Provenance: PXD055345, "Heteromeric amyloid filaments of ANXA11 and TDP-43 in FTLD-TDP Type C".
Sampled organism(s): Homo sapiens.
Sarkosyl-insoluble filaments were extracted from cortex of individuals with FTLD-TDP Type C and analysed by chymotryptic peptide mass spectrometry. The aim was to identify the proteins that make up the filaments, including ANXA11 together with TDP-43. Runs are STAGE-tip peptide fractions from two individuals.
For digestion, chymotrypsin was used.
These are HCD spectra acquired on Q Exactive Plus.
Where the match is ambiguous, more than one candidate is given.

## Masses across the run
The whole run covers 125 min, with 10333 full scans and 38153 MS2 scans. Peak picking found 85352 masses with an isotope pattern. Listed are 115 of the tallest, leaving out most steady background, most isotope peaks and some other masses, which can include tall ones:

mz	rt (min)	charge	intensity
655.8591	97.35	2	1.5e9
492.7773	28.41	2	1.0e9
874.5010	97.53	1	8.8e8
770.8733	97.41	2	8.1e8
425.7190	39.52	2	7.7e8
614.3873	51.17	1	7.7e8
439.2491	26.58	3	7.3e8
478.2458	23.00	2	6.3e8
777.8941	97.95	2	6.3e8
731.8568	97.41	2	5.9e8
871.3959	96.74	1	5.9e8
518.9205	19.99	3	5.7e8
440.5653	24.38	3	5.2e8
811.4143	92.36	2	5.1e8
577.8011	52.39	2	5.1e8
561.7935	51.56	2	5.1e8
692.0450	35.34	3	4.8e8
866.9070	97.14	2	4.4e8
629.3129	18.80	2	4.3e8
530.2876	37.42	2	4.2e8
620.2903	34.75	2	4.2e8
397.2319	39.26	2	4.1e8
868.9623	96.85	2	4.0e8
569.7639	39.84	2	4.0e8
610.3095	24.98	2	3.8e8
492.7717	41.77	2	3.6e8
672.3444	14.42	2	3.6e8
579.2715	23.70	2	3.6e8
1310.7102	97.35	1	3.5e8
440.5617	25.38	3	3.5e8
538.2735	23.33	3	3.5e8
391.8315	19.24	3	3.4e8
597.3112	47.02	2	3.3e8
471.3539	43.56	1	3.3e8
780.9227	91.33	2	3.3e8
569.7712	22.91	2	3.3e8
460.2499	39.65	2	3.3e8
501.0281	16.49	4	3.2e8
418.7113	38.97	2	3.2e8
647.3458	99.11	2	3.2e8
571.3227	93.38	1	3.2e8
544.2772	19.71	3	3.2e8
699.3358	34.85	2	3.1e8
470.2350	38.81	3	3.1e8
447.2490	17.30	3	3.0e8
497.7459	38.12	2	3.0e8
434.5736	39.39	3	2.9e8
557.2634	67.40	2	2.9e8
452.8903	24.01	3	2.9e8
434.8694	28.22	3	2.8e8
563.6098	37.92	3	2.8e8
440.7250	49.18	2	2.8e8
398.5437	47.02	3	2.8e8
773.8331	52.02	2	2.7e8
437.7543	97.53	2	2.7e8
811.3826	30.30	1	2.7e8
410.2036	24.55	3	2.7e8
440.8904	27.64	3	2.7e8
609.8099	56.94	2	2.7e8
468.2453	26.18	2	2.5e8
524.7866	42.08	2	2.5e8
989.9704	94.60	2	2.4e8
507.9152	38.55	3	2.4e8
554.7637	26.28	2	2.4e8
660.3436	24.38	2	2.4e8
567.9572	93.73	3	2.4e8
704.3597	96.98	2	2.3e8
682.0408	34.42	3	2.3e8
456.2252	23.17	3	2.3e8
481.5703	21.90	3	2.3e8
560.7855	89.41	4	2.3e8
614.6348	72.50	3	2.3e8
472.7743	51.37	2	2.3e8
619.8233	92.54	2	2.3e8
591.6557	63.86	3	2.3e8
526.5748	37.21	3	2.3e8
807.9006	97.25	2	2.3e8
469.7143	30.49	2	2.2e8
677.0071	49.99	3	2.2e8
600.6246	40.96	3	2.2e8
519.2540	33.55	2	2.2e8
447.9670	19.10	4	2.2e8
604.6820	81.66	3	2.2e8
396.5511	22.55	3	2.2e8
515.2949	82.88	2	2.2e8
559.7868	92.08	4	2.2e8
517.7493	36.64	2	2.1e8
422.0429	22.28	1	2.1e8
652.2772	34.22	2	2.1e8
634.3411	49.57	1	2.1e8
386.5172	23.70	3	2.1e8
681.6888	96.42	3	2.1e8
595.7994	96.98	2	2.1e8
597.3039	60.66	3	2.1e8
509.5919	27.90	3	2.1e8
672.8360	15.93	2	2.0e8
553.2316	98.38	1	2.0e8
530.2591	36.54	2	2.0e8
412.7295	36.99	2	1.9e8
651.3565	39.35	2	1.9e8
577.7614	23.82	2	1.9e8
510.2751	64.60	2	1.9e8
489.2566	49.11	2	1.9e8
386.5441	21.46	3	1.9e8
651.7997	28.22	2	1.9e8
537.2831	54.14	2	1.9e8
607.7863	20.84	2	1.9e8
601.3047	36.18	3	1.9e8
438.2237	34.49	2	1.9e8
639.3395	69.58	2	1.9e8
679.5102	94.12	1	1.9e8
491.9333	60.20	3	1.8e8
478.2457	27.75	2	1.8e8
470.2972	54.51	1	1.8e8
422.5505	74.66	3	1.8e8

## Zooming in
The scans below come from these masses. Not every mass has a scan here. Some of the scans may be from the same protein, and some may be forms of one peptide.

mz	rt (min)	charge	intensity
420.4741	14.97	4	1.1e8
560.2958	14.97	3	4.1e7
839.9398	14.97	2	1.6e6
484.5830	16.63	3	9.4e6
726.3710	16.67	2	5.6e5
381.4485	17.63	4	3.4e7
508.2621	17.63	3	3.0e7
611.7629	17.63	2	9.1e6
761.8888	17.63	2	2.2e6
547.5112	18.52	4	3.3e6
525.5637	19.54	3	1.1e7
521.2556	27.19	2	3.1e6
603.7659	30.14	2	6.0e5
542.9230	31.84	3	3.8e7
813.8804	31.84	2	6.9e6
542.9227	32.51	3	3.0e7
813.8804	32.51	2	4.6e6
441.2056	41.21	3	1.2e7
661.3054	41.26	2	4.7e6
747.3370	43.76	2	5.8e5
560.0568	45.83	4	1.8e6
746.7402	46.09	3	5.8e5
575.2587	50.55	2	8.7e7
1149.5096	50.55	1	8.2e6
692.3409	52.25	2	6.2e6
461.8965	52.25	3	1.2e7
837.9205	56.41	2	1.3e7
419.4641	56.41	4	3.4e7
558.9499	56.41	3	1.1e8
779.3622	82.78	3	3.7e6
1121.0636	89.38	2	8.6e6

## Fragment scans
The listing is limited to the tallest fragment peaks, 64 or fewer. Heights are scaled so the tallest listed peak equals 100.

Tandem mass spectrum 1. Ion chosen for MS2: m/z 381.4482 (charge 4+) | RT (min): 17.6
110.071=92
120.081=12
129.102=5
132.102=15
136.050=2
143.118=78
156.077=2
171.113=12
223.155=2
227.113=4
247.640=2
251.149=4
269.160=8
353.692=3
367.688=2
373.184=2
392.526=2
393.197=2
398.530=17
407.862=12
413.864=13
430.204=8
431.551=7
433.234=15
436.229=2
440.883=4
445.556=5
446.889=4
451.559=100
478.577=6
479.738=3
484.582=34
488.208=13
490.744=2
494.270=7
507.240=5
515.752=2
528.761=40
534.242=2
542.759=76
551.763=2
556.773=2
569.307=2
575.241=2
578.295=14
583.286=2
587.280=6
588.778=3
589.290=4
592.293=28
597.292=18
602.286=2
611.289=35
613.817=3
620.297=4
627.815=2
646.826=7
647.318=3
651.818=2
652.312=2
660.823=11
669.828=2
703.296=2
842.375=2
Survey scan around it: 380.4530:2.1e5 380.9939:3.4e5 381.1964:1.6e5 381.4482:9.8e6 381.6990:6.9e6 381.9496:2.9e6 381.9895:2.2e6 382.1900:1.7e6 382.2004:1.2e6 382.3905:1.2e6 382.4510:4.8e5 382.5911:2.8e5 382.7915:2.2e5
Best hit: AVSREDSQRPGAHL
Reliability: 99%
Source protein: Heterogeneous nuclear ribonucleoprotein A1 (HNRNPA1, P09651) (or a close relative)
Fragment annotation: y12+++ = 451.559; imm(H) = 110.071; a2 = 143.118; y13+++ = 484.582; b11++ = 592.293; y1 = 132.102; y8++ = 433.234; int SRED = 488.208; b2 = 171.113; y2 = 269.160; y5 = 494.270; y2-H2O = 251.149; b11-H2O++ = 583.286; int SRE = 373.184; y5++ = 247.640; b12++ = 627.815; y9++ = 490.744

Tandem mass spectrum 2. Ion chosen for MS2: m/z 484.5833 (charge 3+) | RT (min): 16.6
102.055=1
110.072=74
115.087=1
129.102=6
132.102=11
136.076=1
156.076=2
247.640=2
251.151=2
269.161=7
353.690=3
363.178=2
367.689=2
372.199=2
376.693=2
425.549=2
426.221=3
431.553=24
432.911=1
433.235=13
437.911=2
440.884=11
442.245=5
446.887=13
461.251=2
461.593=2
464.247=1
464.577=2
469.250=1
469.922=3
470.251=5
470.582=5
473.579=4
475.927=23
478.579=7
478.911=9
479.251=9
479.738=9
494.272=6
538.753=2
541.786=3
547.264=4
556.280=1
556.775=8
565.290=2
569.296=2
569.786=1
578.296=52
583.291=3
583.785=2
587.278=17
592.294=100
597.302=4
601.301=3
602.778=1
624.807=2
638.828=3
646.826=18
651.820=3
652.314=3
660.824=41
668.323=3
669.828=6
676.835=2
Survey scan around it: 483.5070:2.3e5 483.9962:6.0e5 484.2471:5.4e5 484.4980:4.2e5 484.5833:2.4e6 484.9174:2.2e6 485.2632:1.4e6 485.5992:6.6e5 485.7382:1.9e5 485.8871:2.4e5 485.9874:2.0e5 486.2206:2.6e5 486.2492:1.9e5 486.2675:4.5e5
Relative to scan 1, the neutral mass is about 71.04 Da lighter. Recurring here: scan 1's y1, y2, y5, y5++ and y8++. Moved by the same mass, divided by the ion's charge: scan 1's b11++ to 556.775 (b10++ here), b12++ to 592.294 (b11++ here).
Best hit: VSREDSQRPGAHL
Reliability: 99%
Source protein: Heterogeneous nuclear ribonucleoprotein A1 (HNRNPA1, P09651) (or a close relative)
Fragment annotation: b11++ = 592.294; imm(H) = 110.072; b12++ = 660.824; b5 = 587.278; y8++ = 433.235; y1 = 132.102; precursor-NH3+++ = 478.911; b8++ = 479.738; b10++ = 556.775; y2 = 269.161; precursor-H2O+++ = 478.579; y5 = 494.272; y12-NH3++ = 668.323; b12-NH3++ = 652.314; b11-H2O++ = 583.291; b12-H2O++ = 651.820; b11-NH3++ = 583.785; y12++ = 676.835; y2-H2O = 251.151; y5++ = 247.640; y11-NH3++ = 624.807; int PGAH = 363.178; int SQR = 372.199; int SQRP = 469.250; imm(E) = 102.055

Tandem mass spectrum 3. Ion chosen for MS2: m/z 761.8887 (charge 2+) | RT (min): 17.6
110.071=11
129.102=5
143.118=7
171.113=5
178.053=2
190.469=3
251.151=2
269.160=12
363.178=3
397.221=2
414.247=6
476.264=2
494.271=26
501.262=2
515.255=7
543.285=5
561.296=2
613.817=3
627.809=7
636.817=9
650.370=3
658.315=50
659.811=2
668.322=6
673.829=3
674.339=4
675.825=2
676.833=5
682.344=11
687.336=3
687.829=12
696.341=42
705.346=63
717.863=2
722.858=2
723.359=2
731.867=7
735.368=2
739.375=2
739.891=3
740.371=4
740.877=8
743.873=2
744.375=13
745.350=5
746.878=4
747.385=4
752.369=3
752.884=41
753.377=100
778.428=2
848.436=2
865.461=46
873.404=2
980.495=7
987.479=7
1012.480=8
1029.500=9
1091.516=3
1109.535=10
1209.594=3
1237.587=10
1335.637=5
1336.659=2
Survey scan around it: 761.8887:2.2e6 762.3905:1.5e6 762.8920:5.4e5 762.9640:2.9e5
The same neutral mass as scan 1, at another charge and at about the same time. The peaks in common include scan 1's b2, b12++, y2 and y5.
Best hit: AVSREDSQRPGAHL
Reliability: 99%
Source protein: Heterogeneous nuclear ribonucleoprotein A1 (HNRNPA1, P09651) (or a close relative)
Fragment annotation: precursor-NH3++ = 753.377; b6 = 658.315; y8 = 865.461; b13++ = 696.341; precursor-H2O++ = 752.884; y5 = 494.271; b13-NH3++ = 687.829; y2 = 269.160; imm(H) = 110.071; y10 = 1109.535; b12-NH3 = 1237.587; b9 = 1029.500; b9-NH3 = 1012.480; a2 = 143.118; y9 = 980.495; b12++ = 627.809; b9++ = 515.255; b4 = 414.247; y12-NH3++ = 668.322; y12-NH3 = 1335.637; y12++ = 676.833; b2 = 171.113; b5 = 543.285; b7 = 745.350; int PGAH = 363.178; b13-H2O++ = 687.336; y10-H2O = 1091.516; y6 = 650.370; b8 = 873.404; y2-H2O = 251.151; y13-NH3++ = 717.863; y7 = 778.428; y8-NH3 = 848.436; y4 = 397.221

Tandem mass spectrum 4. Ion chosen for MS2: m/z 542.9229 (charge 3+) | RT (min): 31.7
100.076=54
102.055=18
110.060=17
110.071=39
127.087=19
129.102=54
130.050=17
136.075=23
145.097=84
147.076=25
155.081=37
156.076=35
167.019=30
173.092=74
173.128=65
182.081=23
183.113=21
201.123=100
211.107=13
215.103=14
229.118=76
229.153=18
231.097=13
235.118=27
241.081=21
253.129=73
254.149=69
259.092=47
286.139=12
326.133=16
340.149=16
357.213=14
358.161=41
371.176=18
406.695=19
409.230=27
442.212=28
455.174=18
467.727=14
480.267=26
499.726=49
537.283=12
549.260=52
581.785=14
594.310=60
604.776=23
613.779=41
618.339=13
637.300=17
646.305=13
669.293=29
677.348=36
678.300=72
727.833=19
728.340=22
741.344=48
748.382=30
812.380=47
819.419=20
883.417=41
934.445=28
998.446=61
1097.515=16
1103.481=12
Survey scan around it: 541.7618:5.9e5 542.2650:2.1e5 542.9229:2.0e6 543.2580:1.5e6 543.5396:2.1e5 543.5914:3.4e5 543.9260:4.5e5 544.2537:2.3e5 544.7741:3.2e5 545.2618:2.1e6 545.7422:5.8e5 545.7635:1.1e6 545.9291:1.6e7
Best hit: ATVEEVDAAM(+15.99)NARPH
Reliability: 99%
Source protein: Heterogeneous nuclear ribonucleoprotein A1 (HNRNPA1, P09651) (or a close relative)
Fragment annotation: int TV = 201.123; a2 = 145.097; int VE = 229.118; b2 = 173.092; y2 = 253.129; y12++ = 678.300; b3-H2O = 254.149; int TV-CO = 173.128; y9 = 998.446; y5 = 594.310; y10++ = 549.260; y9++ = 499.726; y6 = 741.344; y7 = 812.380; int EE = 259.092; y11++ = 613.779; int VEE = 358.161; y8 = 883.417; imm(H) = 110.071; b2-H2O = 155.081; y6-CH4SO = 677.348; y1 = 156.076; y7-CH4SO = 748.382; y12-H2O++ = 669.293; y9-CH4SO = 934.445; y8++ = 442.212; y3 = 409.230; y2-H2O = 235.118; y4 = 480.267; y11-H2O++ = 604.776; y13++ 13C = 728.340; int TV-H2O = 183.113; int EE-H2O = 241.081; y8-CH4SO = 819.419; y7++ = 406.695; y13++ = 727.833; imm(E) = 102.055; y6++ = 371.176; int VEE-H2O = 340.149; y10 = 1097.515; y9-CH4SO++ = 467.727; y11-CH4SO++ = 581.785; int VD = 215.103; int EE-CO = 231.097; int VE-H2O = 211.107; y12-CH4SO++ = 646.305; int VDA = 286.139

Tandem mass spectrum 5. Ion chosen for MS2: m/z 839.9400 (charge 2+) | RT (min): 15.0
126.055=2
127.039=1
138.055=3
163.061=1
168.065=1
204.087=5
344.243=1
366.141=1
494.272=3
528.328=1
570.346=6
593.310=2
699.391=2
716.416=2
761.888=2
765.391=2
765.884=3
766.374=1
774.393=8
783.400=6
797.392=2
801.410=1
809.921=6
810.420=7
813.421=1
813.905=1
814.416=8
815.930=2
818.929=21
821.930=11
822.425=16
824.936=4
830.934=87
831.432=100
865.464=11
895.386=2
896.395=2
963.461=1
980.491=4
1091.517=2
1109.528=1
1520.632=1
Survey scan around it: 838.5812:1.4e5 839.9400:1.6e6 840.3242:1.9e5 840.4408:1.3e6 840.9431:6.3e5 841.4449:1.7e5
Relative to scan 3, this peptide measures about 156.10 Da heavier. Shared peaks include scan 3's y5, y8, y9 and y10. Moved by the same mass, divided by the ion's charge: that scan's b4 to 570.346 (b5 here), b5 to 699.391 (b6 here), b6 to 814.416 (b7 here), b9++ to 593.310 (b10++ here), b13++ to 774.393 (b14++ here).
Best hit: RAVSREDSQRPGAHL
Reliability: 90%
Source protein: Heterogeneous nuclear ribonucleoprotein A1 (HNRNPA1, P09651) (or a close relative)
Fragment annotation: precursor-NH3++ = 831.432; precursor-H2O++ = 830.934; y8 = 865.464; b7 = 814.416; b14++ = 774.393; b5 = 570.346; y9 = 980.491; y5 = 494.272; b14-NH3++ = 765.884; y10-H2O = 1091.517; b7-NH3 = 797.392; b6 = 699.391; b10++ = 593.310; y14++ = 761.888; b14-H2O++ = 765.391; y9-NH3 = 963.461; y10 = 1109.528

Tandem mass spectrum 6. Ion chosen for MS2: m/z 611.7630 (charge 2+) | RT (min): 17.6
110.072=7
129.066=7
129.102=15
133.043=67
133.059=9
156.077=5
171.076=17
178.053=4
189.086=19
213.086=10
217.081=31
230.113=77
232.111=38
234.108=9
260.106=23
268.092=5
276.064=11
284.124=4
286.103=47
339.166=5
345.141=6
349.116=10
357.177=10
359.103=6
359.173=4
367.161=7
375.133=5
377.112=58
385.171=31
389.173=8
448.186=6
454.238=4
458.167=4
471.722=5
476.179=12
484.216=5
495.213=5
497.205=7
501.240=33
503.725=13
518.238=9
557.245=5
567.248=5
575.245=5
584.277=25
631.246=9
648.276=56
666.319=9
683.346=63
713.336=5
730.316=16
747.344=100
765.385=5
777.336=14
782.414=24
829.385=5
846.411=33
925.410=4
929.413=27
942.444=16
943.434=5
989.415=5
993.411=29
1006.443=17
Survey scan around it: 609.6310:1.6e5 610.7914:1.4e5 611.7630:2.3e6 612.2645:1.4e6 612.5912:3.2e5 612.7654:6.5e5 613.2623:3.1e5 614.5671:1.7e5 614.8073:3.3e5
Best hit: TDC(+57.02)VVM(+15.99)RDPN
Reliability: 99%
Source protein: Heterogeneous nuclear ribonucleoprotein A1 (HNRNPA1, P09651) (or a close relative)
Fragment annotation: y6 = 747.344; y2 = 230.113; imm(C(cam)) = 133.043; y6-CH4SO = 683.346; b3 = 377.112; y5 = 648.276; int C(+57.02)V-CO = 232.111; y7 = 846.411; y4 = 501.240; b2 = 217.081; b8 = 993.411; b8-CH4SO = 929.413; y5-CH4SO = 584.277; y7-CH4SO = 782.414; int C(+57.02)V = 260.106; a2 = 189.086; y8 = 1006.443; y6-NH3 = 730.316; y8-CH4SO = 942.444; y8++ = 503.725; b4 = 476.179; int DC(+57.02) = 276.064; a3 = 349.116; y2-NH3 = 213.086; y1 = 133.059; int VM(+15.99)RD = 518.238; y5-NH3 = 631.246; b8++ = 497.205; a4 = 448.186; b3-H2O = 359.103; y3 = 345.141; y7-NH3 = 829.385; y8-NH3++ = 495.213; y8-NH3 = 989.415; y8-CH4SO++ = 471.722; b5 = 575.245; int DC(+57.02)V = 375.133; y4-NH3 = 484.216; int C(+57.02)VV = 359.173; b4-H2O = 458.167

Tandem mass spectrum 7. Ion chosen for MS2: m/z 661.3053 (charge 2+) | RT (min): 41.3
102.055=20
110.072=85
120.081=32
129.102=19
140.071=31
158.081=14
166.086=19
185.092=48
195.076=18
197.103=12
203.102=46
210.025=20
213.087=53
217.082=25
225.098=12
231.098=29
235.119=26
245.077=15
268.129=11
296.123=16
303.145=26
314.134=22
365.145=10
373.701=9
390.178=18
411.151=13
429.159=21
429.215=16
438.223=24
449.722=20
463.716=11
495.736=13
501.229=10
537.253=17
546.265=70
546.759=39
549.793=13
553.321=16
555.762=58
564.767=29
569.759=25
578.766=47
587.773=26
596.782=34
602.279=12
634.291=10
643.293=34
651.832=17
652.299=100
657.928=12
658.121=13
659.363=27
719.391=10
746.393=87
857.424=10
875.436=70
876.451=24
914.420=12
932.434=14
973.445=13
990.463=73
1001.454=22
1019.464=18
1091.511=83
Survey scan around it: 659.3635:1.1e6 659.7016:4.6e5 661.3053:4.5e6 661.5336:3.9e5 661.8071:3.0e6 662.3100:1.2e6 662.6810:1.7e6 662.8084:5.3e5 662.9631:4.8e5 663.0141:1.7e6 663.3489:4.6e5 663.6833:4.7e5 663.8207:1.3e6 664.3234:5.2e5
Best hit: ETTDESLRSHF
Reliability: 99%
Source protein: Heterogeneous nuclear ribonucleoprotein A1 (HNRNPA1, P09651) (or a close relative)
Fragment annotation: precursor-H2O++ = 652.299; y6 = 746.393; imm(H) = 110.072; y9 = 1091.511; y8 = 990.463; y7 = 875.436; y9++ = 546.265; b2-H2O = 213.087; b10++ = 578.766; a2 = 203.102; y10++ = 596.782; imm(F) = 120.081; b2 = 231.098; y5 = 659.363; y10-H2O++ = 587.773; y2 = 303.145; int TD = 217.082; b10-H2O++ = 569.759; y7++ = 438.223; b3-H2O = 314.134; b9-H2O = 1001.454; b4-H2O = 429.159; a1 = 102.055; y1 = 166.086; b9 = 1019.464; y3 = 390.178; y9-H2O++ = 537.253; y7-H2O++ = 429.215; int DE = 245.077; b8 = 932.434; y8++ = 495.736; y8-NH3 = 973.445; int SH = 225.098; int SH-CO = 197.103; b8-H2O = 914.420; b9-H2O++ = 501.229; y7-H2O = 857.424; y6++ = 373.701

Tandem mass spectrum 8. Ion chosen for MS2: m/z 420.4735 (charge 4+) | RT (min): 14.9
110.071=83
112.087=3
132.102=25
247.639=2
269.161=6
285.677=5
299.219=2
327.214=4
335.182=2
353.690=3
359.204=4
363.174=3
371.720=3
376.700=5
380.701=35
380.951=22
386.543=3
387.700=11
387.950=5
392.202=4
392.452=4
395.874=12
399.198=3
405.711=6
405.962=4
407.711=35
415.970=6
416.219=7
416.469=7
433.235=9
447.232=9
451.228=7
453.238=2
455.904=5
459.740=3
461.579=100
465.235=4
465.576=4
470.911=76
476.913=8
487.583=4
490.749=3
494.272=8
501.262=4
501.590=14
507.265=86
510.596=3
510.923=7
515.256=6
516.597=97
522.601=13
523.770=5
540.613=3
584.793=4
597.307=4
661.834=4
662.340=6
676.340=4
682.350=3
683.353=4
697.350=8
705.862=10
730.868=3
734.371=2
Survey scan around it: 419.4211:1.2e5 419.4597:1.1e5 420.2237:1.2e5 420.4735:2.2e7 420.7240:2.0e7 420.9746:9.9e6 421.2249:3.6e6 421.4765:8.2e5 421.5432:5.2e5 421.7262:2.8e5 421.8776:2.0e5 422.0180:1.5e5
Relative to scan 1, the neutral mass is about 156.10 Da heavier. Recurring here: that scan's y1, y2, y5, y5++, y8++ and y9++. Moved by the same mass, divided by the ion's charge: that scan's b2 to 327.214 (b3 here), b12++ to 705.862 (b13++ here).
Best hit: RAVSREDSQRPGAHL
Reliability: 99%
Source protein: Heterogeneous nuclear ribonucleoprotein A1 (HNRNPA1, P09651) (or a close relative)
Fragment annotation: b14+++ = 516.597; imm(H) = 110.071; b13+++ = 470.911; b7++ = 407.711; y1 = 132.102; b10+++ = 395.874; b13++ = 705.862; b12+++ = 447.232; y8++ = 433.235; y5 = 494.272; b13-NH3++ = 697.350; precursor-NH3++++ = 416.219; precursor-NH3++++ 13C = 416.469; b8++ = 451.228; b9++ = 515.256; y2 = 269.161; b12-NH3++ 13C = 662.340; precursor-H2O++++ = 415.970; b5++ = 285.677; b10-NH3++ = 584.793; b3 = 327.214; b12-NH3++ = 661.834; b7-NH3++ = 399.198; y9++ = 490.749; imm(R-NH3) = 112.087; y5++ = 247.639; a3 = 299.219

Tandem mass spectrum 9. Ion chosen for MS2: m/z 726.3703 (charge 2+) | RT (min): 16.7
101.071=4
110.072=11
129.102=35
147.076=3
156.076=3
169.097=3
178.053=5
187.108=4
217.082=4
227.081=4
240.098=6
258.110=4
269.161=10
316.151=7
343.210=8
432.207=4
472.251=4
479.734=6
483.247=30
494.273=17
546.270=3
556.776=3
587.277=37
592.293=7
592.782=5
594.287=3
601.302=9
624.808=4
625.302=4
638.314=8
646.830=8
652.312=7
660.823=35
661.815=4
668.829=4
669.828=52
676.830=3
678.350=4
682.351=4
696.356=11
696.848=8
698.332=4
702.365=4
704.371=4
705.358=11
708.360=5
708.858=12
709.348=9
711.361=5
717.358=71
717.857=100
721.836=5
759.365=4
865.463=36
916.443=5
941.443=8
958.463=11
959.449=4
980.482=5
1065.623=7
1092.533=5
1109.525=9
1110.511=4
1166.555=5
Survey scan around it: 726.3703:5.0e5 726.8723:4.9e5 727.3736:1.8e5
The same neutral mass as scan 2, at another charge and at about the same time. Shared peaks include scan 2's b5, b8++, b10++, b11++, b12++, y2, y5 and y12++.
Best hit: VSREDSQRPGAHL
Reliability: 99%
Source protein: Heterogeneous nuclear ribonucleoprotein A1 (HNRNPA1, P09651) (or a close relative)
Fragment annotation: precursor-NH3++ = 717.857; precursor-H2O++ = 717.358; b5 = 587.277; y8 = 865.463; b12++ = 660.823; y5 = 494.273; b8 = 958.463; imm(H) = 110.072; y2 = 269.161; y10 = 1109.525; b3 = 343.210; b8-NH3 = 941.443; b12-NH3++ = 652.312; b11++ = 592.293; b8++ = 479.734; b11-NH3 = 1166.555; y9 = 980.482; imm(Q) = 101.071; b4 = 472.251; b2 = 187.108; y11-NH3++ = 624.808; b2-H2O = 169.097; y12++ = 676.830; b10++ = 556.776; y10-H2O++ = 546.270

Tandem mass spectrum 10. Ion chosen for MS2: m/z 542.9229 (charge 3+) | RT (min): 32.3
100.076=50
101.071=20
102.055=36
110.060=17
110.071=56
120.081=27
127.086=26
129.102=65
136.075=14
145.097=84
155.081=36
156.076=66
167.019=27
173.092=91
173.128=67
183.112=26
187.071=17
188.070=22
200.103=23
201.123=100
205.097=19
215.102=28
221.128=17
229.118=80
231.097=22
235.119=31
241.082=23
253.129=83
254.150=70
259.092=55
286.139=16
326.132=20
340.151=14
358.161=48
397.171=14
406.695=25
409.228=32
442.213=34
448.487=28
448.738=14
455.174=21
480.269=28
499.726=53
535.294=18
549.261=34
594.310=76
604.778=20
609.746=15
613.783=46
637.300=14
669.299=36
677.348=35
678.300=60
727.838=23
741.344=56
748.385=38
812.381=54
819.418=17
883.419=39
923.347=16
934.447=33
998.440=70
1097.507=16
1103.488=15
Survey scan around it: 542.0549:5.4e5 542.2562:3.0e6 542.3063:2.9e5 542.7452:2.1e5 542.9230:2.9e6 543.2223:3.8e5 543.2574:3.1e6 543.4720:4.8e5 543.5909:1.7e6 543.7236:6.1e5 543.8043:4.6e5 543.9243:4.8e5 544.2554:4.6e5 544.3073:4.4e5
Same precursor as scan 4. Shared peaks include scan 4's y8++, y9, y9++, y10, y10++, y11++, y12++ and y13++.
Best hit: ATVEEVDAAM(+15.99)NARPH
Reliability: 99%
Source protein: Heterogeneous nuclear ribonucleoprotein A1 (HNRNPA1, P09651) (or a close relative)
Fragment annotation: int TV = 201.123; b2 = 173.092; a2 = 145.097; y2 = 253.129; int VE = 229.118; y5 = 594.310; y9 = 998.440; b3-H2O = 254.150; int TV-CO = 173.128; y1 = 156.076; y12++ = 678.300; y6 = 741.344; imm(H) = 110.071; int EE = 259.092; y7 = 812.381; y9++ = 499.726; int VEE = 358.161; y11++ = 613.783; y8 = 883.419; y7-CH4SO = 748.385; y12-H2O++ = 669.299; imm(E) = 102.055; b2-H2O = 155.081; y6-CH4SO = 677.348; y10++ = 549.261; y8++ = 442.213; y9-CH4SO = 934.447; y3 = 409.228; y2-H2O = 235.119; int VD = 215.102; y4 = 480.269; int TV-H2O = 183.112; y7++ = 406.695; y13++ = 727.838; int EE-H2O = 241.082; int EE-CO = 231.097; y11-H2O++ = 604.778; y8-CH4SO = 819.418; int DA = 187.071; int VDA = 286.139; y10 = 1097.507; int VEE-H2O = 340.151

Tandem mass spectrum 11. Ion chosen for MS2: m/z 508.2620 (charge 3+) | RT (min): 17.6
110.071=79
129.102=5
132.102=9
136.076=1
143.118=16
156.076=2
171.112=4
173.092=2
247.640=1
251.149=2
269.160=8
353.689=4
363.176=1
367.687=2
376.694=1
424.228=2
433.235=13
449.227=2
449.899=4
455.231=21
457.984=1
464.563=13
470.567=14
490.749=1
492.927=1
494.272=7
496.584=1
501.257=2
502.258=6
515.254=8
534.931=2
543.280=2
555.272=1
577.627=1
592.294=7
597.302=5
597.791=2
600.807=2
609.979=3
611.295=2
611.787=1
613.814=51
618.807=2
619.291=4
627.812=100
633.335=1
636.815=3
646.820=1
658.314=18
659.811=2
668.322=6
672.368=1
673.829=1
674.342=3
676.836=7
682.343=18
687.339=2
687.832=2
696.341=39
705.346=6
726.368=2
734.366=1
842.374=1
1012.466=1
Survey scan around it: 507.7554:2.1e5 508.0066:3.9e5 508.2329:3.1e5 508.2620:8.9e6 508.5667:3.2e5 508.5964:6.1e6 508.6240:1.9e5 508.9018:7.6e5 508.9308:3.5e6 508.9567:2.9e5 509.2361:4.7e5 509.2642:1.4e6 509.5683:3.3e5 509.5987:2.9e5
Same neutral mass as scan 1, in a different charge state and at about the same time. Shared peaks include scan 1's b11++, b12++, y1, y2, y5, y5++, y8++ and y9++.
Best hit: AVSREDSQRPGAHL
Reliability: 99%
Source protein: Heterogeneous nuclear ribonucleoprotein A1 (HNRNPA1, P09651) (or a close relative)
Fragment annotation: b12++ = 627.812; imm(H) = 110.071; b13++ = 696.341; b6 = 658.314; a2 = 143.118; y8++ = 433.235; y1 = 132.102; b9++ = 515.254; y2 = 269.160; b11++ = 592.294; y12++ = 676.836; y5 = 494.272; y12-NH3++ = 668.322; precursor-H2O+++ = 502.258; b2 = 171.112; y2-H2O = 251.149; b13-NH3++ = 687.832; b12-H2O++ = 618.807; y13++ = 726.368; y8-H2O++ = 424.228; b13-H2O++ = 687.339; y9++ = 490.749; int PGAH = 363.176; y10++ = 555.272; y5++ = 247.640

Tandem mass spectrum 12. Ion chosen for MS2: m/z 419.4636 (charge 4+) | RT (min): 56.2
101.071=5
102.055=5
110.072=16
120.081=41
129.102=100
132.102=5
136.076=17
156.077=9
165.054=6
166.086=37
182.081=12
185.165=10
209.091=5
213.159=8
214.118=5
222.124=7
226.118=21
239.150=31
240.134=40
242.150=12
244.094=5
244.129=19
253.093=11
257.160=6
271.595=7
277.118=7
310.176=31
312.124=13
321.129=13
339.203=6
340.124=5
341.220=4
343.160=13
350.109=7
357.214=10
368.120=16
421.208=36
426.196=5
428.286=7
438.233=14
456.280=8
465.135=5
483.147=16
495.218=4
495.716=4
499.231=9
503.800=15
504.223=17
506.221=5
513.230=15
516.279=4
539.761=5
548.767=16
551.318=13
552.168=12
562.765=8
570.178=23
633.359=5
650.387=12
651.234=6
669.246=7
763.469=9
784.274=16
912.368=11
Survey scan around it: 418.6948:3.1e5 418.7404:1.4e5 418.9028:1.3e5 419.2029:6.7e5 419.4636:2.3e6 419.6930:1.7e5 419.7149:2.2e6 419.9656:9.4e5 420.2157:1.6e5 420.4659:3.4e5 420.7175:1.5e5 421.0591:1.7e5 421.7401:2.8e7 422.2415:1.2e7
Best hit: DDHDSVDKIVIQKY
Reliability: 99%
Source protein: Heterogeneous nuclear ribonucleoprotein A1 (HNRNPA1, P09651) (or a close relative)
Fragment annotation: y3-NH3 = 421.208; y2 = 310.176; b5 = 570.178; imm(Y) = 136.076; b9-H2O++ = 504.223; imm(H) = 110.072; b7 = 784.274; b4 = 483.147; b3 = 368.120; b9++ = 513.230; y8++ = 503.800; y3 = 438.233; y4 = 551.318; y1 = 182.081; y5 = 650.387; b5-H2O = 552.168; b8 = 912.368; int DKI = 357.214; y6 = 763.469; int VDKI = 456.280; b10++ = 562.765; b6 = 669.246; b3-H2O = 350.109; b6-H2O = 651.234; imm(Q) = 101.071; a3 = 340.124; y5-NH3 = 633.359; b4-H2O = 465.135; int VIQ = 341.220

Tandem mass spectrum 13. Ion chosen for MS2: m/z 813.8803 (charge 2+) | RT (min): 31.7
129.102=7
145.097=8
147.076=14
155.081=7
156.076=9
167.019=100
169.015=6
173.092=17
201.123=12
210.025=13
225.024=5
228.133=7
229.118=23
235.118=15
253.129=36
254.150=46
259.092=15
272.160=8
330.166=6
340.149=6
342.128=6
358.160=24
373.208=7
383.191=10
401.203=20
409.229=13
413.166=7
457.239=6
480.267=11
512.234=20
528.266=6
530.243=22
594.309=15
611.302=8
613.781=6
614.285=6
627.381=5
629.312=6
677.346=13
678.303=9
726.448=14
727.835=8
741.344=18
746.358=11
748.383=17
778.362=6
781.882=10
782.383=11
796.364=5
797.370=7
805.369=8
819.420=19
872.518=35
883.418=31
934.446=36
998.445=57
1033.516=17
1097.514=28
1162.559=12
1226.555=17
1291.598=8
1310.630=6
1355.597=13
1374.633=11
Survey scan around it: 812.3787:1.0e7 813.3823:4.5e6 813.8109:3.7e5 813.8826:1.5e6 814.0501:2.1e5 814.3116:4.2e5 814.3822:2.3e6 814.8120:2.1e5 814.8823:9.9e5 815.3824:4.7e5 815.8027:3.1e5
Same neutral mass as scan 4, in a different charge state and at about the same time. Recurring here: scan 4's y5, y6, y8, y9, y10, y11++, y12++ and y13++.
Best hit: ATVEEVDAAM(+15.99)NARPH
Reliability: 99%
Source protein: Heterogeneous nuclear ribonucleoprotein A1 (HNRNPA1, P09651) (or a close relative)
Fragment annotation: y9 = 998.445; b3-H2O = 254.150; y2 = 253.129; y9-CH4SO = 934.446; y8 = 883.418; y10 = 1097.514; int VEE = 358.160; int VE = 229.118; b5 = 530.243; b4 = 401.203; b5-H2O = 512.234; y8-CH4SO = 819.420; y6 = 741.344; y7-CH4SO = 748.383; b2 = 173.092; y10-CH4SO = 1033.516; y11 = 1226.555; int EE = 259.092; y5 = 594.309; y2-H2O = 235.118; y6-CH4SO = 677.346; y3 = 409.229; y12 = 1355.597; int TV = 201.123; y11-CH4SO = 1162.559; precursor-CH4SO++ 13C = 782.383; y4 = 480.267; y14-CH4SO++ = 746.358; b13 = 1374.633; precursor-CH4SO++ = 781.882; b4-H2O = 383.191; y1 = 156.076; y12++ = 678.303; b3 = 272.160; b6-H2O = 611.302; y12-CH4SO = 1291.598; precursor-NH3++ = 805.369; a2 = 145.097; y13++ = 727.835; b2-H2O = 155.081; a4 = 373.208; b8-H2O = 797.370; int VEE-H2O = 340.149; y11++ 13C = 614.285; int TVE = 330.166; b13-CH4SO = 1310.630; y14++ = 778.362; b6 = 629.312; y11++ = 613.781

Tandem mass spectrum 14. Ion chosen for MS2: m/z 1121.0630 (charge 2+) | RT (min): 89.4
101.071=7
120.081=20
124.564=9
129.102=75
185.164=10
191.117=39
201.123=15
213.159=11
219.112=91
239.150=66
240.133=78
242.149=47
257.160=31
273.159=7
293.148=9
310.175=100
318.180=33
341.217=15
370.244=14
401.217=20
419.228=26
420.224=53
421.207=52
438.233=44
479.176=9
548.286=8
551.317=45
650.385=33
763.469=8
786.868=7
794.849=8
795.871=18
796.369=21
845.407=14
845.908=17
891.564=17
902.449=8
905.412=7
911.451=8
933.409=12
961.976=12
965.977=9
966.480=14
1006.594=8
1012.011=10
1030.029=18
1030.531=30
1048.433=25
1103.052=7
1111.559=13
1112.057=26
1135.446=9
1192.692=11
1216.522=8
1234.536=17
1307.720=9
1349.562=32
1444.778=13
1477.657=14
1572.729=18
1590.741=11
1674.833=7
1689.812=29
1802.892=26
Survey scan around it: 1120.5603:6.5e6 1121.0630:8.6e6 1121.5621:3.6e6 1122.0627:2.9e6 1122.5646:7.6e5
Best hit: AFVTFDDHDSVDKIVIQKY via the M+1 peak
Reliability: 99%
Source protein: Heterogeneous nuclear ribonucleoprotein A1 (HNRNPA1, P09651) (or a close relative)
Fragment annotation: y2 = 310.175; b2 = 219.112; y3-H2O = 420.224; y3-NH3 = 421.207; int IQ = 242.149; y4 = 551.317; y3 = 438.233; a2 = 191.117; b3 = 318.180; y5 = 650.385; b12 = 1349.562; int QK = 257.160; b18++ 13C = 1030.531; b15 = 1689.812; precursor-NH3++ = 1112.057; b16 = 1802.892; b4 = 419.228; b9 = 1048.433; b14++ 13C = 796.369; imm(F) = 120.081; b4-H2O = 401.217; b14++ = 795.871; b18++ = 1030.029; b14-H2O = 1572.729; y7 = 891.564; b11 = 1234.536; b15++ 13C = 845.908; int VT = 201.123; int VIQ = 341.217; b13 = 1477.657; int IQK = 370.244; b15++ = 845.407; b17++ 13C = 966.480; precursor-H2O++ = 1111.559; y12 = 1444.778; b8 = 933.409; y16++ = 961.976; y10 = 1192.692; int IV = 213.159; b14 = 1590.741; int IV-CO = 185.164; b17++ = 965.977; int TFDD = 479.176; y2-NH3 = 293.148; y11 = 1307.720; b11-H2O = 1216.522; b5-H2O = 548.286; y6 = 763.469; y15-H2O++ = 902.449; y8 = 1006.594; y15++ = 911.451; b14-H2O++ = 786.868; y14 = 1674.833; imm(Q) = 101.071; a8 = 905.412

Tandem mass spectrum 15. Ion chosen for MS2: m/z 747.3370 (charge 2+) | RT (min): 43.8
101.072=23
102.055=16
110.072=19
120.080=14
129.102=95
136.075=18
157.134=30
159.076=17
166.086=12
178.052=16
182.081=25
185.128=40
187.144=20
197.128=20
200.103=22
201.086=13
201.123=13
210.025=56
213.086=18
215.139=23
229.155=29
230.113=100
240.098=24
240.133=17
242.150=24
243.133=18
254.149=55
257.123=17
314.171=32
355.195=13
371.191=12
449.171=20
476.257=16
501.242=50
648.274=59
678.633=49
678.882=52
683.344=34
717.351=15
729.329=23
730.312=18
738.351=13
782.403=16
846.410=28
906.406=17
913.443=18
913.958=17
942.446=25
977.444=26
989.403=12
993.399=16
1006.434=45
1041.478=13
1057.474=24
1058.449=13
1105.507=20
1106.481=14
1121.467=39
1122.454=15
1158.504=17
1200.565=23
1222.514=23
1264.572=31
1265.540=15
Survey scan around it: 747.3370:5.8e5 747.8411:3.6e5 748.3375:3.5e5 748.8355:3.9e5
Compared with scan 6, the neutral mass is about 271.15 Da heavier. Recurring here: that scan's y2, y4 and y8. Shifted by that mass: that scan's b3 to 648.274 (b6 here), b5 to 846.410 (b8 here), b8 to 1264.572 (b11 here).
Best hit: GTLTDC(+57.02)VVM(+15.99)RDPN
Reliability: 99%
Source protein: Heterogeneous nuclear ribonucleoprotein A1 (HNRNPA1, P09651) (or a close relative)
Fragment annotation: y2 = 230.113; b6 = 648.274; b3-H2O = 254.149; y4 = 501.242; y8 = 1006.434; y9 = 1121.467; y6-CH4SO = 683.344; b11 = 1264.572; b8 = 846.410; y8-CH4SO = 942.446; y9-CH4SO = 1057.474; b11-CH4SO = 1200.565; b7-H2O = 729.329; y10 = 1222.514; y2-NH3 = 213.086; y6-NH3 = 730.312; b2 = 159.076; b4-H2O = 355.195; y8-NH3 = 989.403

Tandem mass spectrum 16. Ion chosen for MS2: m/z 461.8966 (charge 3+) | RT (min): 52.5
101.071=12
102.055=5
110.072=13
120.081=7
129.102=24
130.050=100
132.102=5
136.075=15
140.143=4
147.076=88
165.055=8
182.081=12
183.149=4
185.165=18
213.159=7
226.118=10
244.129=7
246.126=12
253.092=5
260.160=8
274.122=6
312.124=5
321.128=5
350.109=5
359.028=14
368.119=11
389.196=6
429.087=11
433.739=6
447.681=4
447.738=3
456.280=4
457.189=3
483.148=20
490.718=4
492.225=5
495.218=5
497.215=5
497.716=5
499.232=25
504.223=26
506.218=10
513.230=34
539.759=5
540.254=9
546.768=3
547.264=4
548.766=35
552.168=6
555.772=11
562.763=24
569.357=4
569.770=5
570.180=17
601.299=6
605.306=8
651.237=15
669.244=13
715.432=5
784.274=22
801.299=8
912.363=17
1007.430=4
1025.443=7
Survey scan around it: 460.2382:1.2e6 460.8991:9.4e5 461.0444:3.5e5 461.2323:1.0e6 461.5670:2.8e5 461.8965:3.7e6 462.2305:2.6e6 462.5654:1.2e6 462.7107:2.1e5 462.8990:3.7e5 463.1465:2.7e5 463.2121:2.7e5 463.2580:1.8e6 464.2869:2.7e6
Compared with scan 12, this peptide measures about 291.16 Da lighter. Shared peaks include that scan's b3, b4, b5, b6, b7, b8, b9++ and b10++. Moved by the same mass: scan 12's y3 to 147.076 (y1 here), y4 to 260.160 (y2 here).
Best hit: DDHDSVDKIVIQ
Reliability: 99%
Source protein: Heterogeneous nuclear ribonucleoprotein A1 (HNRNPA1, P09651) (or a close relative)
Fragment annotation: y1-NH3 = 130.050; y1 = 147.076; b9++ = 513.230; b9-H2O++ = 504.223; b10++ = 562.763; b7 = 784.274; b4 = 483.148; int IV-CO = 185.165; b5 = 570.180; b8 = 912.363; b6-H2O = 651.237; b6 = 669.244; imm(H) = 110.072; imm(Q) = 101.071; b3 = 368.119; y2 = 260.160; b9 = 1025.443; int DK = 244.129; int IV = 213.159; b5-H2O = 552.168; b3-H2O = 350.109; int DH = 253.092; y6 = 715.432; b9-H2O = 1007.430; int VDKI = 456.280; b8-H2O++ = 447.681

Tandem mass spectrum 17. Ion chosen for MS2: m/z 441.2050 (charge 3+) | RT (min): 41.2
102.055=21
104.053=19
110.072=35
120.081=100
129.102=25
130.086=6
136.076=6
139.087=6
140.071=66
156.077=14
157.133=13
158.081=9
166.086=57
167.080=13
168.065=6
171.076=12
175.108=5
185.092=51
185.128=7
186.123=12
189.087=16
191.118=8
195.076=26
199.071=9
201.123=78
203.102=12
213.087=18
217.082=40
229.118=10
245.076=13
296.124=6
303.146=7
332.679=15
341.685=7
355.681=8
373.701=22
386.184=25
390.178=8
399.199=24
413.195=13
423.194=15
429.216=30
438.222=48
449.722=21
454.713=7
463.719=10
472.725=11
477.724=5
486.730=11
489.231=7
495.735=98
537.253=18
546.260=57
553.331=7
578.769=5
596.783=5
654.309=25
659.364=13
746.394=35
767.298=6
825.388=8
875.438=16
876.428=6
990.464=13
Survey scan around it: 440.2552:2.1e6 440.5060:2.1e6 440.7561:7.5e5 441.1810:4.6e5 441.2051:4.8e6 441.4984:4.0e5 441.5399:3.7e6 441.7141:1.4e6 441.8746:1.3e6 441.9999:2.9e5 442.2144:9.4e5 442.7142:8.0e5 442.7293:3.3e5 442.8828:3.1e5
The same neutral mass as scan 7, in a different charge state and at about the same time. Shared peaks include that scan's y6, y6++, y7, y7++, y8, y8++, y9++ and y10++.
Best hit: ETTDESLRSHF
Reliability: 99%
Source protein: Heterogeneous nuclear ribonucleoprotein A1 (HNRNPA1, P09651) (or a close relative)
Fragment annotation: imm(F) = 120.081; y8++ = 495.735; int SL = 201.123; y9++ = 546.260; y1 = 166.086; y7++ = 438.222; int TD = 217.082; imm(H) = 110.072; y6 = 746.394; y7-H2O++ = 429.216; y6++ = 373.701; a1 = 102.055; y9-H2O++ = 537.253; b2-H2O = 213.087; y7 = 875.438; int TD-CO = 189.087; y8 = 990.464; int DE = 245.076; y5 = 659.364; a2 = 203.102; y8-H2O++ = 486.730; int TD-H2O = 199.071; y3 = 390.178; y2 = 303.146; y10++ = 596.783; b10++ = 578.769

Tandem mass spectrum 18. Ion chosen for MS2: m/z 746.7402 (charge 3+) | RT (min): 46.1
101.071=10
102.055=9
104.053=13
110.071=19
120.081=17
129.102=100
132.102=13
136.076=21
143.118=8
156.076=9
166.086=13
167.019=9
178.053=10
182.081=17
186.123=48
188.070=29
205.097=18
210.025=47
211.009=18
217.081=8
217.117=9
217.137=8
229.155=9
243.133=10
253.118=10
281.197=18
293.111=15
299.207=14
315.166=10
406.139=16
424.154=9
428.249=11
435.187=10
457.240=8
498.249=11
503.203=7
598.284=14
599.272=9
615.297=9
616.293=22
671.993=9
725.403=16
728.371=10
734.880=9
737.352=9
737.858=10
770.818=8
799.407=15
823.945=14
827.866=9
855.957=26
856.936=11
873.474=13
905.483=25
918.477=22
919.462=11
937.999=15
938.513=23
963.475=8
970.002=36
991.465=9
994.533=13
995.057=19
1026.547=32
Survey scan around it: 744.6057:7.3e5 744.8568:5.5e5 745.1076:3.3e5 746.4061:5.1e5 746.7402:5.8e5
Best hit: GKIEVIEIM(+15.99)TDRGSGKKRGF via the M+1 peak
Reliability: 90%
Source protein: Heterogeneous nuclear ribonucleoprotein A1 (HNRNPA1, P09651) (or a close relative)
Fragment annotation: b2 = 186.123; y17++ = 970.002; y18++ = 1026.547; y15++ = 855.957; y16++ = 905.483; y2-H2O = 205.097; b3-H2O = 281.197; imm(F) = 120.081; y17-CH4SO++ = 937.999; y14++ = 799.407; b3 = 299.207; y15-CH4SO++ = 823.945; y1 = 166.086; imm(M) = 104.053; b4 = 428.249; y13++ = 734.880; imm(E) = 102.055

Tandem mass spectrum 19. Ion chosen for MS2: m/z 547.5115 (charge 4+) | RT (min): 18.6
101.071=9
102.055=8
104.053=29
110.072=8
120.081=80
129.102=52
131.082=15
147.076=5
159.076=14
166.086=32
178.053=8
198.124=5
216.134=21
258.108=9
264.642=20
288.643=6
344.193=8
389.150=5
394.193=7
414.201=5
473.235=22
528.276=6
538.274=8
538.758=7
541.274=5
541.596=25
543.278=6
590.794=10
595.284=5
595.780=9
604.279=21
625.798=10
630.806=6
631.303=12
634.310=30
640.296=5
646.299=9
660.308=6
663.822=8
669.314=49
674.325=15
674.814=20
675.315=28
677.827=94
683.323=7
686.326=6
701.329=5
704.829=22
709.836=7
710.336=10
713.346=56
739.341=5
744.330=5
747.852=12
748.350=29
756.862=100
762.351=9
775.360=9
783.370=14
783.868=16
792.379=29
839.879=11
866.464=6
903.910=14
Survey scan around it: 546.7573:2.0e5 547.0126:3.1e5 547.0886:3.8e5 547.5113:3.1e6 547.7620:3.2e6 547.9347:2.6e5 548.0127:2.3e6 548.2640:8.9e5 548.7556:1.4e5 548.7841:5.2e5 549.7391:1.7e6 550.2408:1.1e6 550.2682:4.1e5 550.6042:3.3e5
Best hit: SKQEMASASSSQR(+28.03)GRSGSGNF
Reliability: 40%
Lower-ranked matches: SKQEMASASSSQRGR(+28.03)SGSGNF, probability 40%
Localization is not certain.
Source protein: Heterogeneous nuclear ribonucleoprotein A1 (HNRNPA1, P09651) (or a close relative)
Fragment annotation (top candidate): y15++ = 756.862; y13++ = 677.827; imm(F) = 120.081; y14++ = 713.346; y13-NH3++ = 669.314; y1 = 166.086; y12++ = 634.310; y15-NH3++ = 748.350; y16++ = 792.379; imm(M) = 104.053; b6 = 675.315; b4 = 473.235; y14-NH3++ = 704.829; b2 = 216.134; b5 = 604.279; y16-NH3++ = 783.868; int AS-CO = 131.082; int AS = 159.076; y16-H2O++ = 783.370; y15-H2O++ = 747.852; y12-NH3++ = 625.798; y11++ = 590.794; imm(Q) = 101.071; int QE = 258.108; b7 = 762.351; b3 = 344.193; imm(E) = 102.055; y10-H2O++ = 538.274; b2-H2O = 198.124; int QEM = 389.150; b7-H2O = 744.330

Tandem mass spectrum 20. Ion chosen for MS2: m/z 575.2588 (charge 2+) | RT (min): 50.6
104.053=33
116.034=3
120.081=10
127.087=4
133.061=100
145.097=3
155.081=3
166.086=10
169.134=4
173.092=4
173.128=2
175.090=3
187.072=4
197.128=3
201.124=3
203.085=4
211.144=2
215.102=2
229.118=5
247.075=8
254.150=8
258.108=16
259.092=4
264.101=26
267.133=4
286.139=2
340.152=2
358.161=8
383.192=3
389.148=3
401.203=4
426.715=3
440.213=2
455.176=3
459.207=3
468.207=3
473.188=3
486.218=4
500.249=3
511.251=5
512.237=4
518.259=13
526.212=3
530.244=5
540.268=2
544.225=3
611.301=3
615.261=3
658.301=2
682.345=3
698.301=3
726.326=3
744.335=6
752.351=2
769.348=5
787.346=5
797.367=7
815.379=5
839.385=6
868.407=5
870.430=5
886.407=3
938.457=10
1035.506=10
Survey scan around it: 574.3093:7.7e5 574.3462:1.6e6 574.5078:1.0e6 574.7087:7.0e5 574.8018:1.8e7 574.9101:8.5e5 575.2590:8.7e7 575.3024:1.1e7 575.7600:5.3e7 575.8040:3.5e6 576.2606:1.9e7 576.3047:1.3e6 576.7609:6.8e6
Compared with scan 13, the neutral mass is about 477.24 Da lighter. Shared peaks include that scan's b2, b4 and b5. Moved by the same mass: scan 13's y6 to 264.101 (y2 here).
Best hit: ATVEEVDAAMN
Reliability: 99%
Source protein: Heterogeneous nuclear ribonucleoprotein A1 (HNRNPA1, P09651) (or a close relative)
Fragment annotation: y1 = 133.061; imm(M) = 104.053; y2 = 264.101; int DAA = 258.108; b3-H2O = 254.150; y2-NH3 = 247.075; int VEE = 358.161; b8-H2O = 797.367; b7 = 744.335; b5 = 530.244; int VE = 229.118; b8 = 815.379; b9-H2O = 868.407; int AM = 203.085; b4 = 401.203; int DA = 187.072; b5-H2O = 512.237; b2 = 173.092; int EE = 259.092; y1-NH3 = 116.034; int EEVD = 473.188; int AM-CO = 175.090; int TVEE = 459.207; y4-NH3 = 389.148; b9 = 886.407; b7-H2O = 726.326; a2 = 145.097; int TV = 201.124; b4-H2O = 383.192; b6-H2O = 611.301; b2-H2O = 155.081; int TV-CO = 173.128; int VD = 215.102; int VEE-H2O = 340.152; int VDA = 286.139

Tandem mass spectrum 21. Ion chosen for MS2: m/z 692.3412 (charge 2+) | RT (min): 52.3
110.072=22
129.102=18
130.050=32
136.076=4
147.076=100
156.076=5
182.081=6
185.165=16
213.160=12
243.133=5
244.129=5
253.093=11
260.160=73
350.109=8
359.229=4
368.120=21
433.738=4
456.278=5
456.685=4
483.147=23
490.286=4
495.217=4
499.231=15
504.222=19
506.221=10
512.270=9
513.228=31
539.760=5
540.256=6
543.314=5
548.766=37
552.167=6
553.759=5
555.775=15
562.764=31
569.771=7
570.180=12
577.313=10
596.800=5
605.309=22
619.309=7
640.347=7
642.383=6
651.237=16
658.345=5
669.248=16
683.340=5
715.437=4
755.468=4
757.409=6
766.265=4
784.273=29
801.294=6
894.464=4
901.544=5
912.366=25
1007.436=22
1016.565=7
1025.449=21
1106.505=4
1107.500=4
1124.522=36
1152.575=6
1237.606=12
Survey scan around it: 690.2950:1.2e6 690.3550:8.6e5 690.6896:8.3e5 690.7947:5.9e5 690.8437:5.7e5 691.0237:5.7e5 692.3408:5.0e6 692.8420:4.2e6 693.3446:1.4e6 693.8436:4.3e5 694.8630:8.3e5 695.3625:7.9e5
Same neutral mass as scan 16, at another charge and at about the same time. Shared peaks include scan 16's b7, b8, b9, b9++, b10++, y1, y2 and y6.
Best hit: DDHDSVDKIVIQ
Reliability: 99%
Source protein: Heterogeneous nuclear ribonucleoprotein A1 (HNRNPA1, P09651) (or a close relative)
Fragment annotation: y1 = 147.076; y2 = 260.160; b10 = 1124.522; y1-NH3 = 130.050; b10++ = 562.764; b9++ = 513.228; b7 = 784.273; b8 = 912.366; b4 = 483.147; b9-H2O = 1007.436; imm(H) = 110.072; b3 = 368.120; b9 = 1025.449; b9-H2O++ = 504.222; b6 = 669.248; int IV-CO = 185.165; b6-H2O = 651.237; b5 = 570.180; int IV = 213.160; b11 = 1237.606; int DH = 253.093; y10++ = 577.313; b3-H2O = 350.109; b11++ = 619.309; y9 = 1016.565; b5-H2O = 552.167; y2-NH3 = 243.133; int VDKI = 456.278; precursor-H2O++ = 683.340; int DK = 244.129; b10-H2O++ = 553.759; y8 = 901.544; y6 = 715.437; b10-NH3 = 1107.500; b10-H2O = 1106.505; y3 = 359.229; b8++ = 456.685; b7-H2O = 766.265

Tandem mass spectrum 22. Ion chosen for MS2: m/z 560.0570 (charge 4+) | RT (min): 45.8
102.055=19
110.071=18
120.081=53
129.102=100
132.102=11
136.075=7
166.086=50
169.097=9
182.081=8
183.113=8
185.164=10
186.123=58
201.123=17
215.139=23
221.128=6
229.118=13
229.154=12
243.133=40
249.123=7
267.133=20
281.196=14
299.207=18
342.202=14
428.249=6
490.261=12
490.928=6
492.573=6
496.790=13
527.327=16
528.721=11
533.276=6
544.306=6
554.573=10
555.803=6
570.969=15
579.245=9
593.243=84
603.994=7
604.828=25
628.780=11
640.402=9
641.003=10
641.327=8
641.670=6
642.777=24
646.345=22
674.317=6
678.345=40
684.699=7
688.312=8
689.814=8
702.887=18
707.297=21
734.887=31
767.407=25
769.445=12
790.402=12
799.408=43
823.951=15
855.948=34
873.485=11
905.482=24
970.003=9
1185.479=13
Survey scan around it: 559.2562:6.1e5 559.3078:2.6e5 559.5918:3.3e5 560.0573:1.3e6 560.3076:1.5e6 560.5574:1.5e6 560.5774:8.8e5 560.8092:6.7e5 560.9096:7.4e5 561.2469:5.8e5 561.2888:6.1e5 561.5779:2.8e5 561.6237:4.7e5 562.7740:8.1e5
Best hit: GKIEVIEIM(+15.99)TDRGSGKKRGF
Reliability: 99%
Source protein: Heterogeneous nuclear ribonucleoprotein A1 (HNRNPA1, P09651) (or a close relative)
Fragment annotation: b2 = 186.123; imm(F) = 120.081; y1 = 166.086; y14++ = 799.408; int IE = 243.133; y12++ = 678.345; y15++ = 855.948; y13++ = 734.887; y11++ = 604.828; y14-CH4SO++ = 767.407; y16++ = 905.482; int IE-CO = 215.139; y12-CH4SO++ = 646.345; imm(E) = 102.055; b3 = 299.207; y13-CH4SO++ = 702.887; int EV-CO = 201.123; y15+++ = 570.969; y15-CH4SO++ = 823.951; b3-H2O = 281.196; int IEV = 342.202; int EV = 229.118; y9++ = 496.790; b7 = 769.445; y13+++ = 490.261; y14-H2O++ = 790.402; y16-CH4SO++ = 873.485; b2-NH3 = 169.097; b6 = 640.402; y17++ = 970.003; y16+++ = 603.994; y18+++ = 684.699; y14+++ = 533.276; b4 = 428.249; precursor-NH3++++ = 555.803

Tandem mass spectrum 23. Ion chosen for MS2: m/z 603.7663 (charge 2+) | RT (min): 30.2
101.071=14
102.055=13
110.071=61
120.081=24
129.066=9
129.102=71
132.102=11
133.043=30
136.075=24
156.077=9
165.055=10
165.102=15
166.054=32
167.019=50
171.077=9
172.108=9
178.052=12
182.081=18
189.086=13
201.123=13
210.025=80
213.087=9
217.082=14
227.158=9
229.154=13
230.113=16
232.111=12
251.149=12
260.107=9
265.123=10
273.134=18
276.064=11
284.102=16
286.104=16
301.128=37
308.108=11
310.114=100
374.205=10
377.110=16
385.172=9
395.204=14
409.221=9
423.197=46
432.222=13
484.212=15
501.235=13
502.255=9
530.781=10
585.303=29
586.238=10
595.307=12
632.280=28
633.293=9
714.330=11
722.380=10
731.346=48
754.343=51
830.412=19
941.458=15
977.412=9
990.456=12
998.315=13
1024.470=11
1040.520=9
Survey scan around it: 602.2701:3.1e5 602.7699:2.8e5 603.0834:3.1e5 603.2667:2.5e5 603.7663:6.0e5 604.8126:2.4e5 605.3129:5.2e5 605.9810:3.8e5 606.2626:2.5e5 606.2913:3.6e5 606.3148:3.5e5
Compared with scan 6, the neutral mass is about 15.99 Da lighter. Recurring here: scan 6's b2, b3, y2 and y4. Shifted by that mass: that scan's b8 to 977.412, y5 to 632.280, y6 to 731.346, y7 to 830.412, y8 to 990.456.
Best hit: TDC(+57.02)VVMRDPN
Reliability: 99%
Source protein: Heterogeneous nuclear ribonucleoprotein A1 (HNRNPA1, P09651) (or a close relative)
Fragment annotation: y6 = 731.346; imm(C(cam)) = 133.043; y5 = 632.280; y7 = 830.412; y2 = 230.113; b3 = 377.110; y4-NH3 = 484.212; b2 = 217.082; y4 = 501.235; a2 = 189.086; y8 = 990.456; y6-NH3 = 714.330; b8 = 977.412; y2-NH3 = 213.087

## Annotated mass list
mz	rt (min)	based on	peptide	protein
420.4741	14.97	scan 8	RAVSREDSQRPGAHL	HNRNPA1 (or a close relative)
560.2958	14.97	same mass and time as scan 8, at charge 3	RAVSREDSQRPGAHL	HNRNPA1 (or a close relative)
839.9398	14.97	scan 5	RAVSREDSQRPGAHL	HNRNPA1 (or a close relative)
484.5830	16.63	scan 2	VSREDSQRPGAHL	HNRNPA1 (or a close relative)
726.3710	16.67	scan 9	VSREDSQRPGAHL	HNRNPA1 (or a close relative)
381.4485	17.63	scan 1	AVSREDSQRPGAHL	HNRNPA1 (or a close relative)
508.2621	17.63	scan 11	AVSREDSQRPGAHL	HNRNPA1 (or a close relative)
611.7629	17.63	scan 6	TDC(+57.02)VVM(+15.99)RDPN	HNRNPA1 (or a close relative)
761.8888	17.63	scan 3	AVSREDSQRPGAHL	HNRNPA1 (or a close relative)
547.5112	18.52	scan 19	SKQEMASASSSQR(+28.03)GRSGSGNF (site uncertain)	HNRNPA1 (or a close relative)
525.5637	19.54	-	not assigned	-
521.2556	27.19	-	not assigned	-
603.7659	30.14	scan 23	TDC(+57.02)VVMRDPN	HNRNPA1 (or a close relative)
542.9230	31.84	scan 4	ATVEEVDAAM(+15.99)NARPH	HNRNPA1 (or a close relative)
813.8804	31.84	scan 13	ATVEEVDAAM(+15.99)NARPH	HNRNPA1 (or a close relative)
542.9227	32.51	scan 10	ATVEEVDAAM(+15.99)NARPH	HNRNPA1 (or a close relative)
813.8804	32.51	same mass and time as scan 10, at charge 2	ATVEEVDAAM(+15.99)NARPH	HNRNPA1 (or a close relative)
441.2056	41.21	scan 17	ETTDESLRSHF	HNRNPA1 (or a close relative)
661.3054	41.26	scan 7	ETTDESLRSHF	HNRNPA1 (or a close relative)
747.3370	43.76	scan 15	GTLTDC(+57.02)VVM(+15.99)RDPN	HNRNPA1 (or a close relative)
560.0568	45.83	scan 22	GKIEVIEIM(+15.99)TDRGSGKKRGF	HNRNPA1 (or a close relative)
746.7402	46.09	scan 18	GKIEVIEIM(+15.99)TDRGSGKKRGF via the M+1 peak	HNRNPA1 (or a close relative)
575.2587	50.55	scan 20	ATVEEVDAAMN	HNRNPA1 (or a close relative)
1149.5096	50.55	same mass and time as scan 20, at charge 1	ATVEEVDAAMN	HNRNPA1 (or a close relative)
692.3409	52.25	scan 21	DDHDSVDKIVIQ	HNRNPA1 (or a close relative)
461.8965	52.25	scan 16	DDHDSVDKIVIQ	HNRNPA1 (or a close relative)
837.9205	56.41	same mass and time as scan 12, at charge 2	DDHDSVDKIVIQKY	HNRNPA1 (or a close relative)
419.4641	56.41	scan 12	DDHDSVDKIVIQKY	HNRNPA1 (or a close relative)
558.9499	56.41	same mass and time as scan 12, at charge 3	DDHDSVDKIVIQKY	HNRNPA1 (or a close relative)
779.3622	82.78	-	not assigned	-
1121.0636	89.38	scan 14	AFVTFDDHDSVDKIVIQKY via the M+1 peak	HNRNPA1 (or a close relative)

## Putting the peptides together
- Scans 1, 2, 3, 4, 5, 6, 7, 8, 9, 10, 11, 12, 13, 14, 15, 16, 17, 18, 19, 20, 21, 22 and 23: 13 peptides of Heterogeneous nuclear ribonucleoprotein A1 (HNRNPA1, P09651). These scans cover residues 24-34, 38-50, 63-77, 88-102, 129-167 and 182-202 of its 372 residues. Each could also come from a close relative.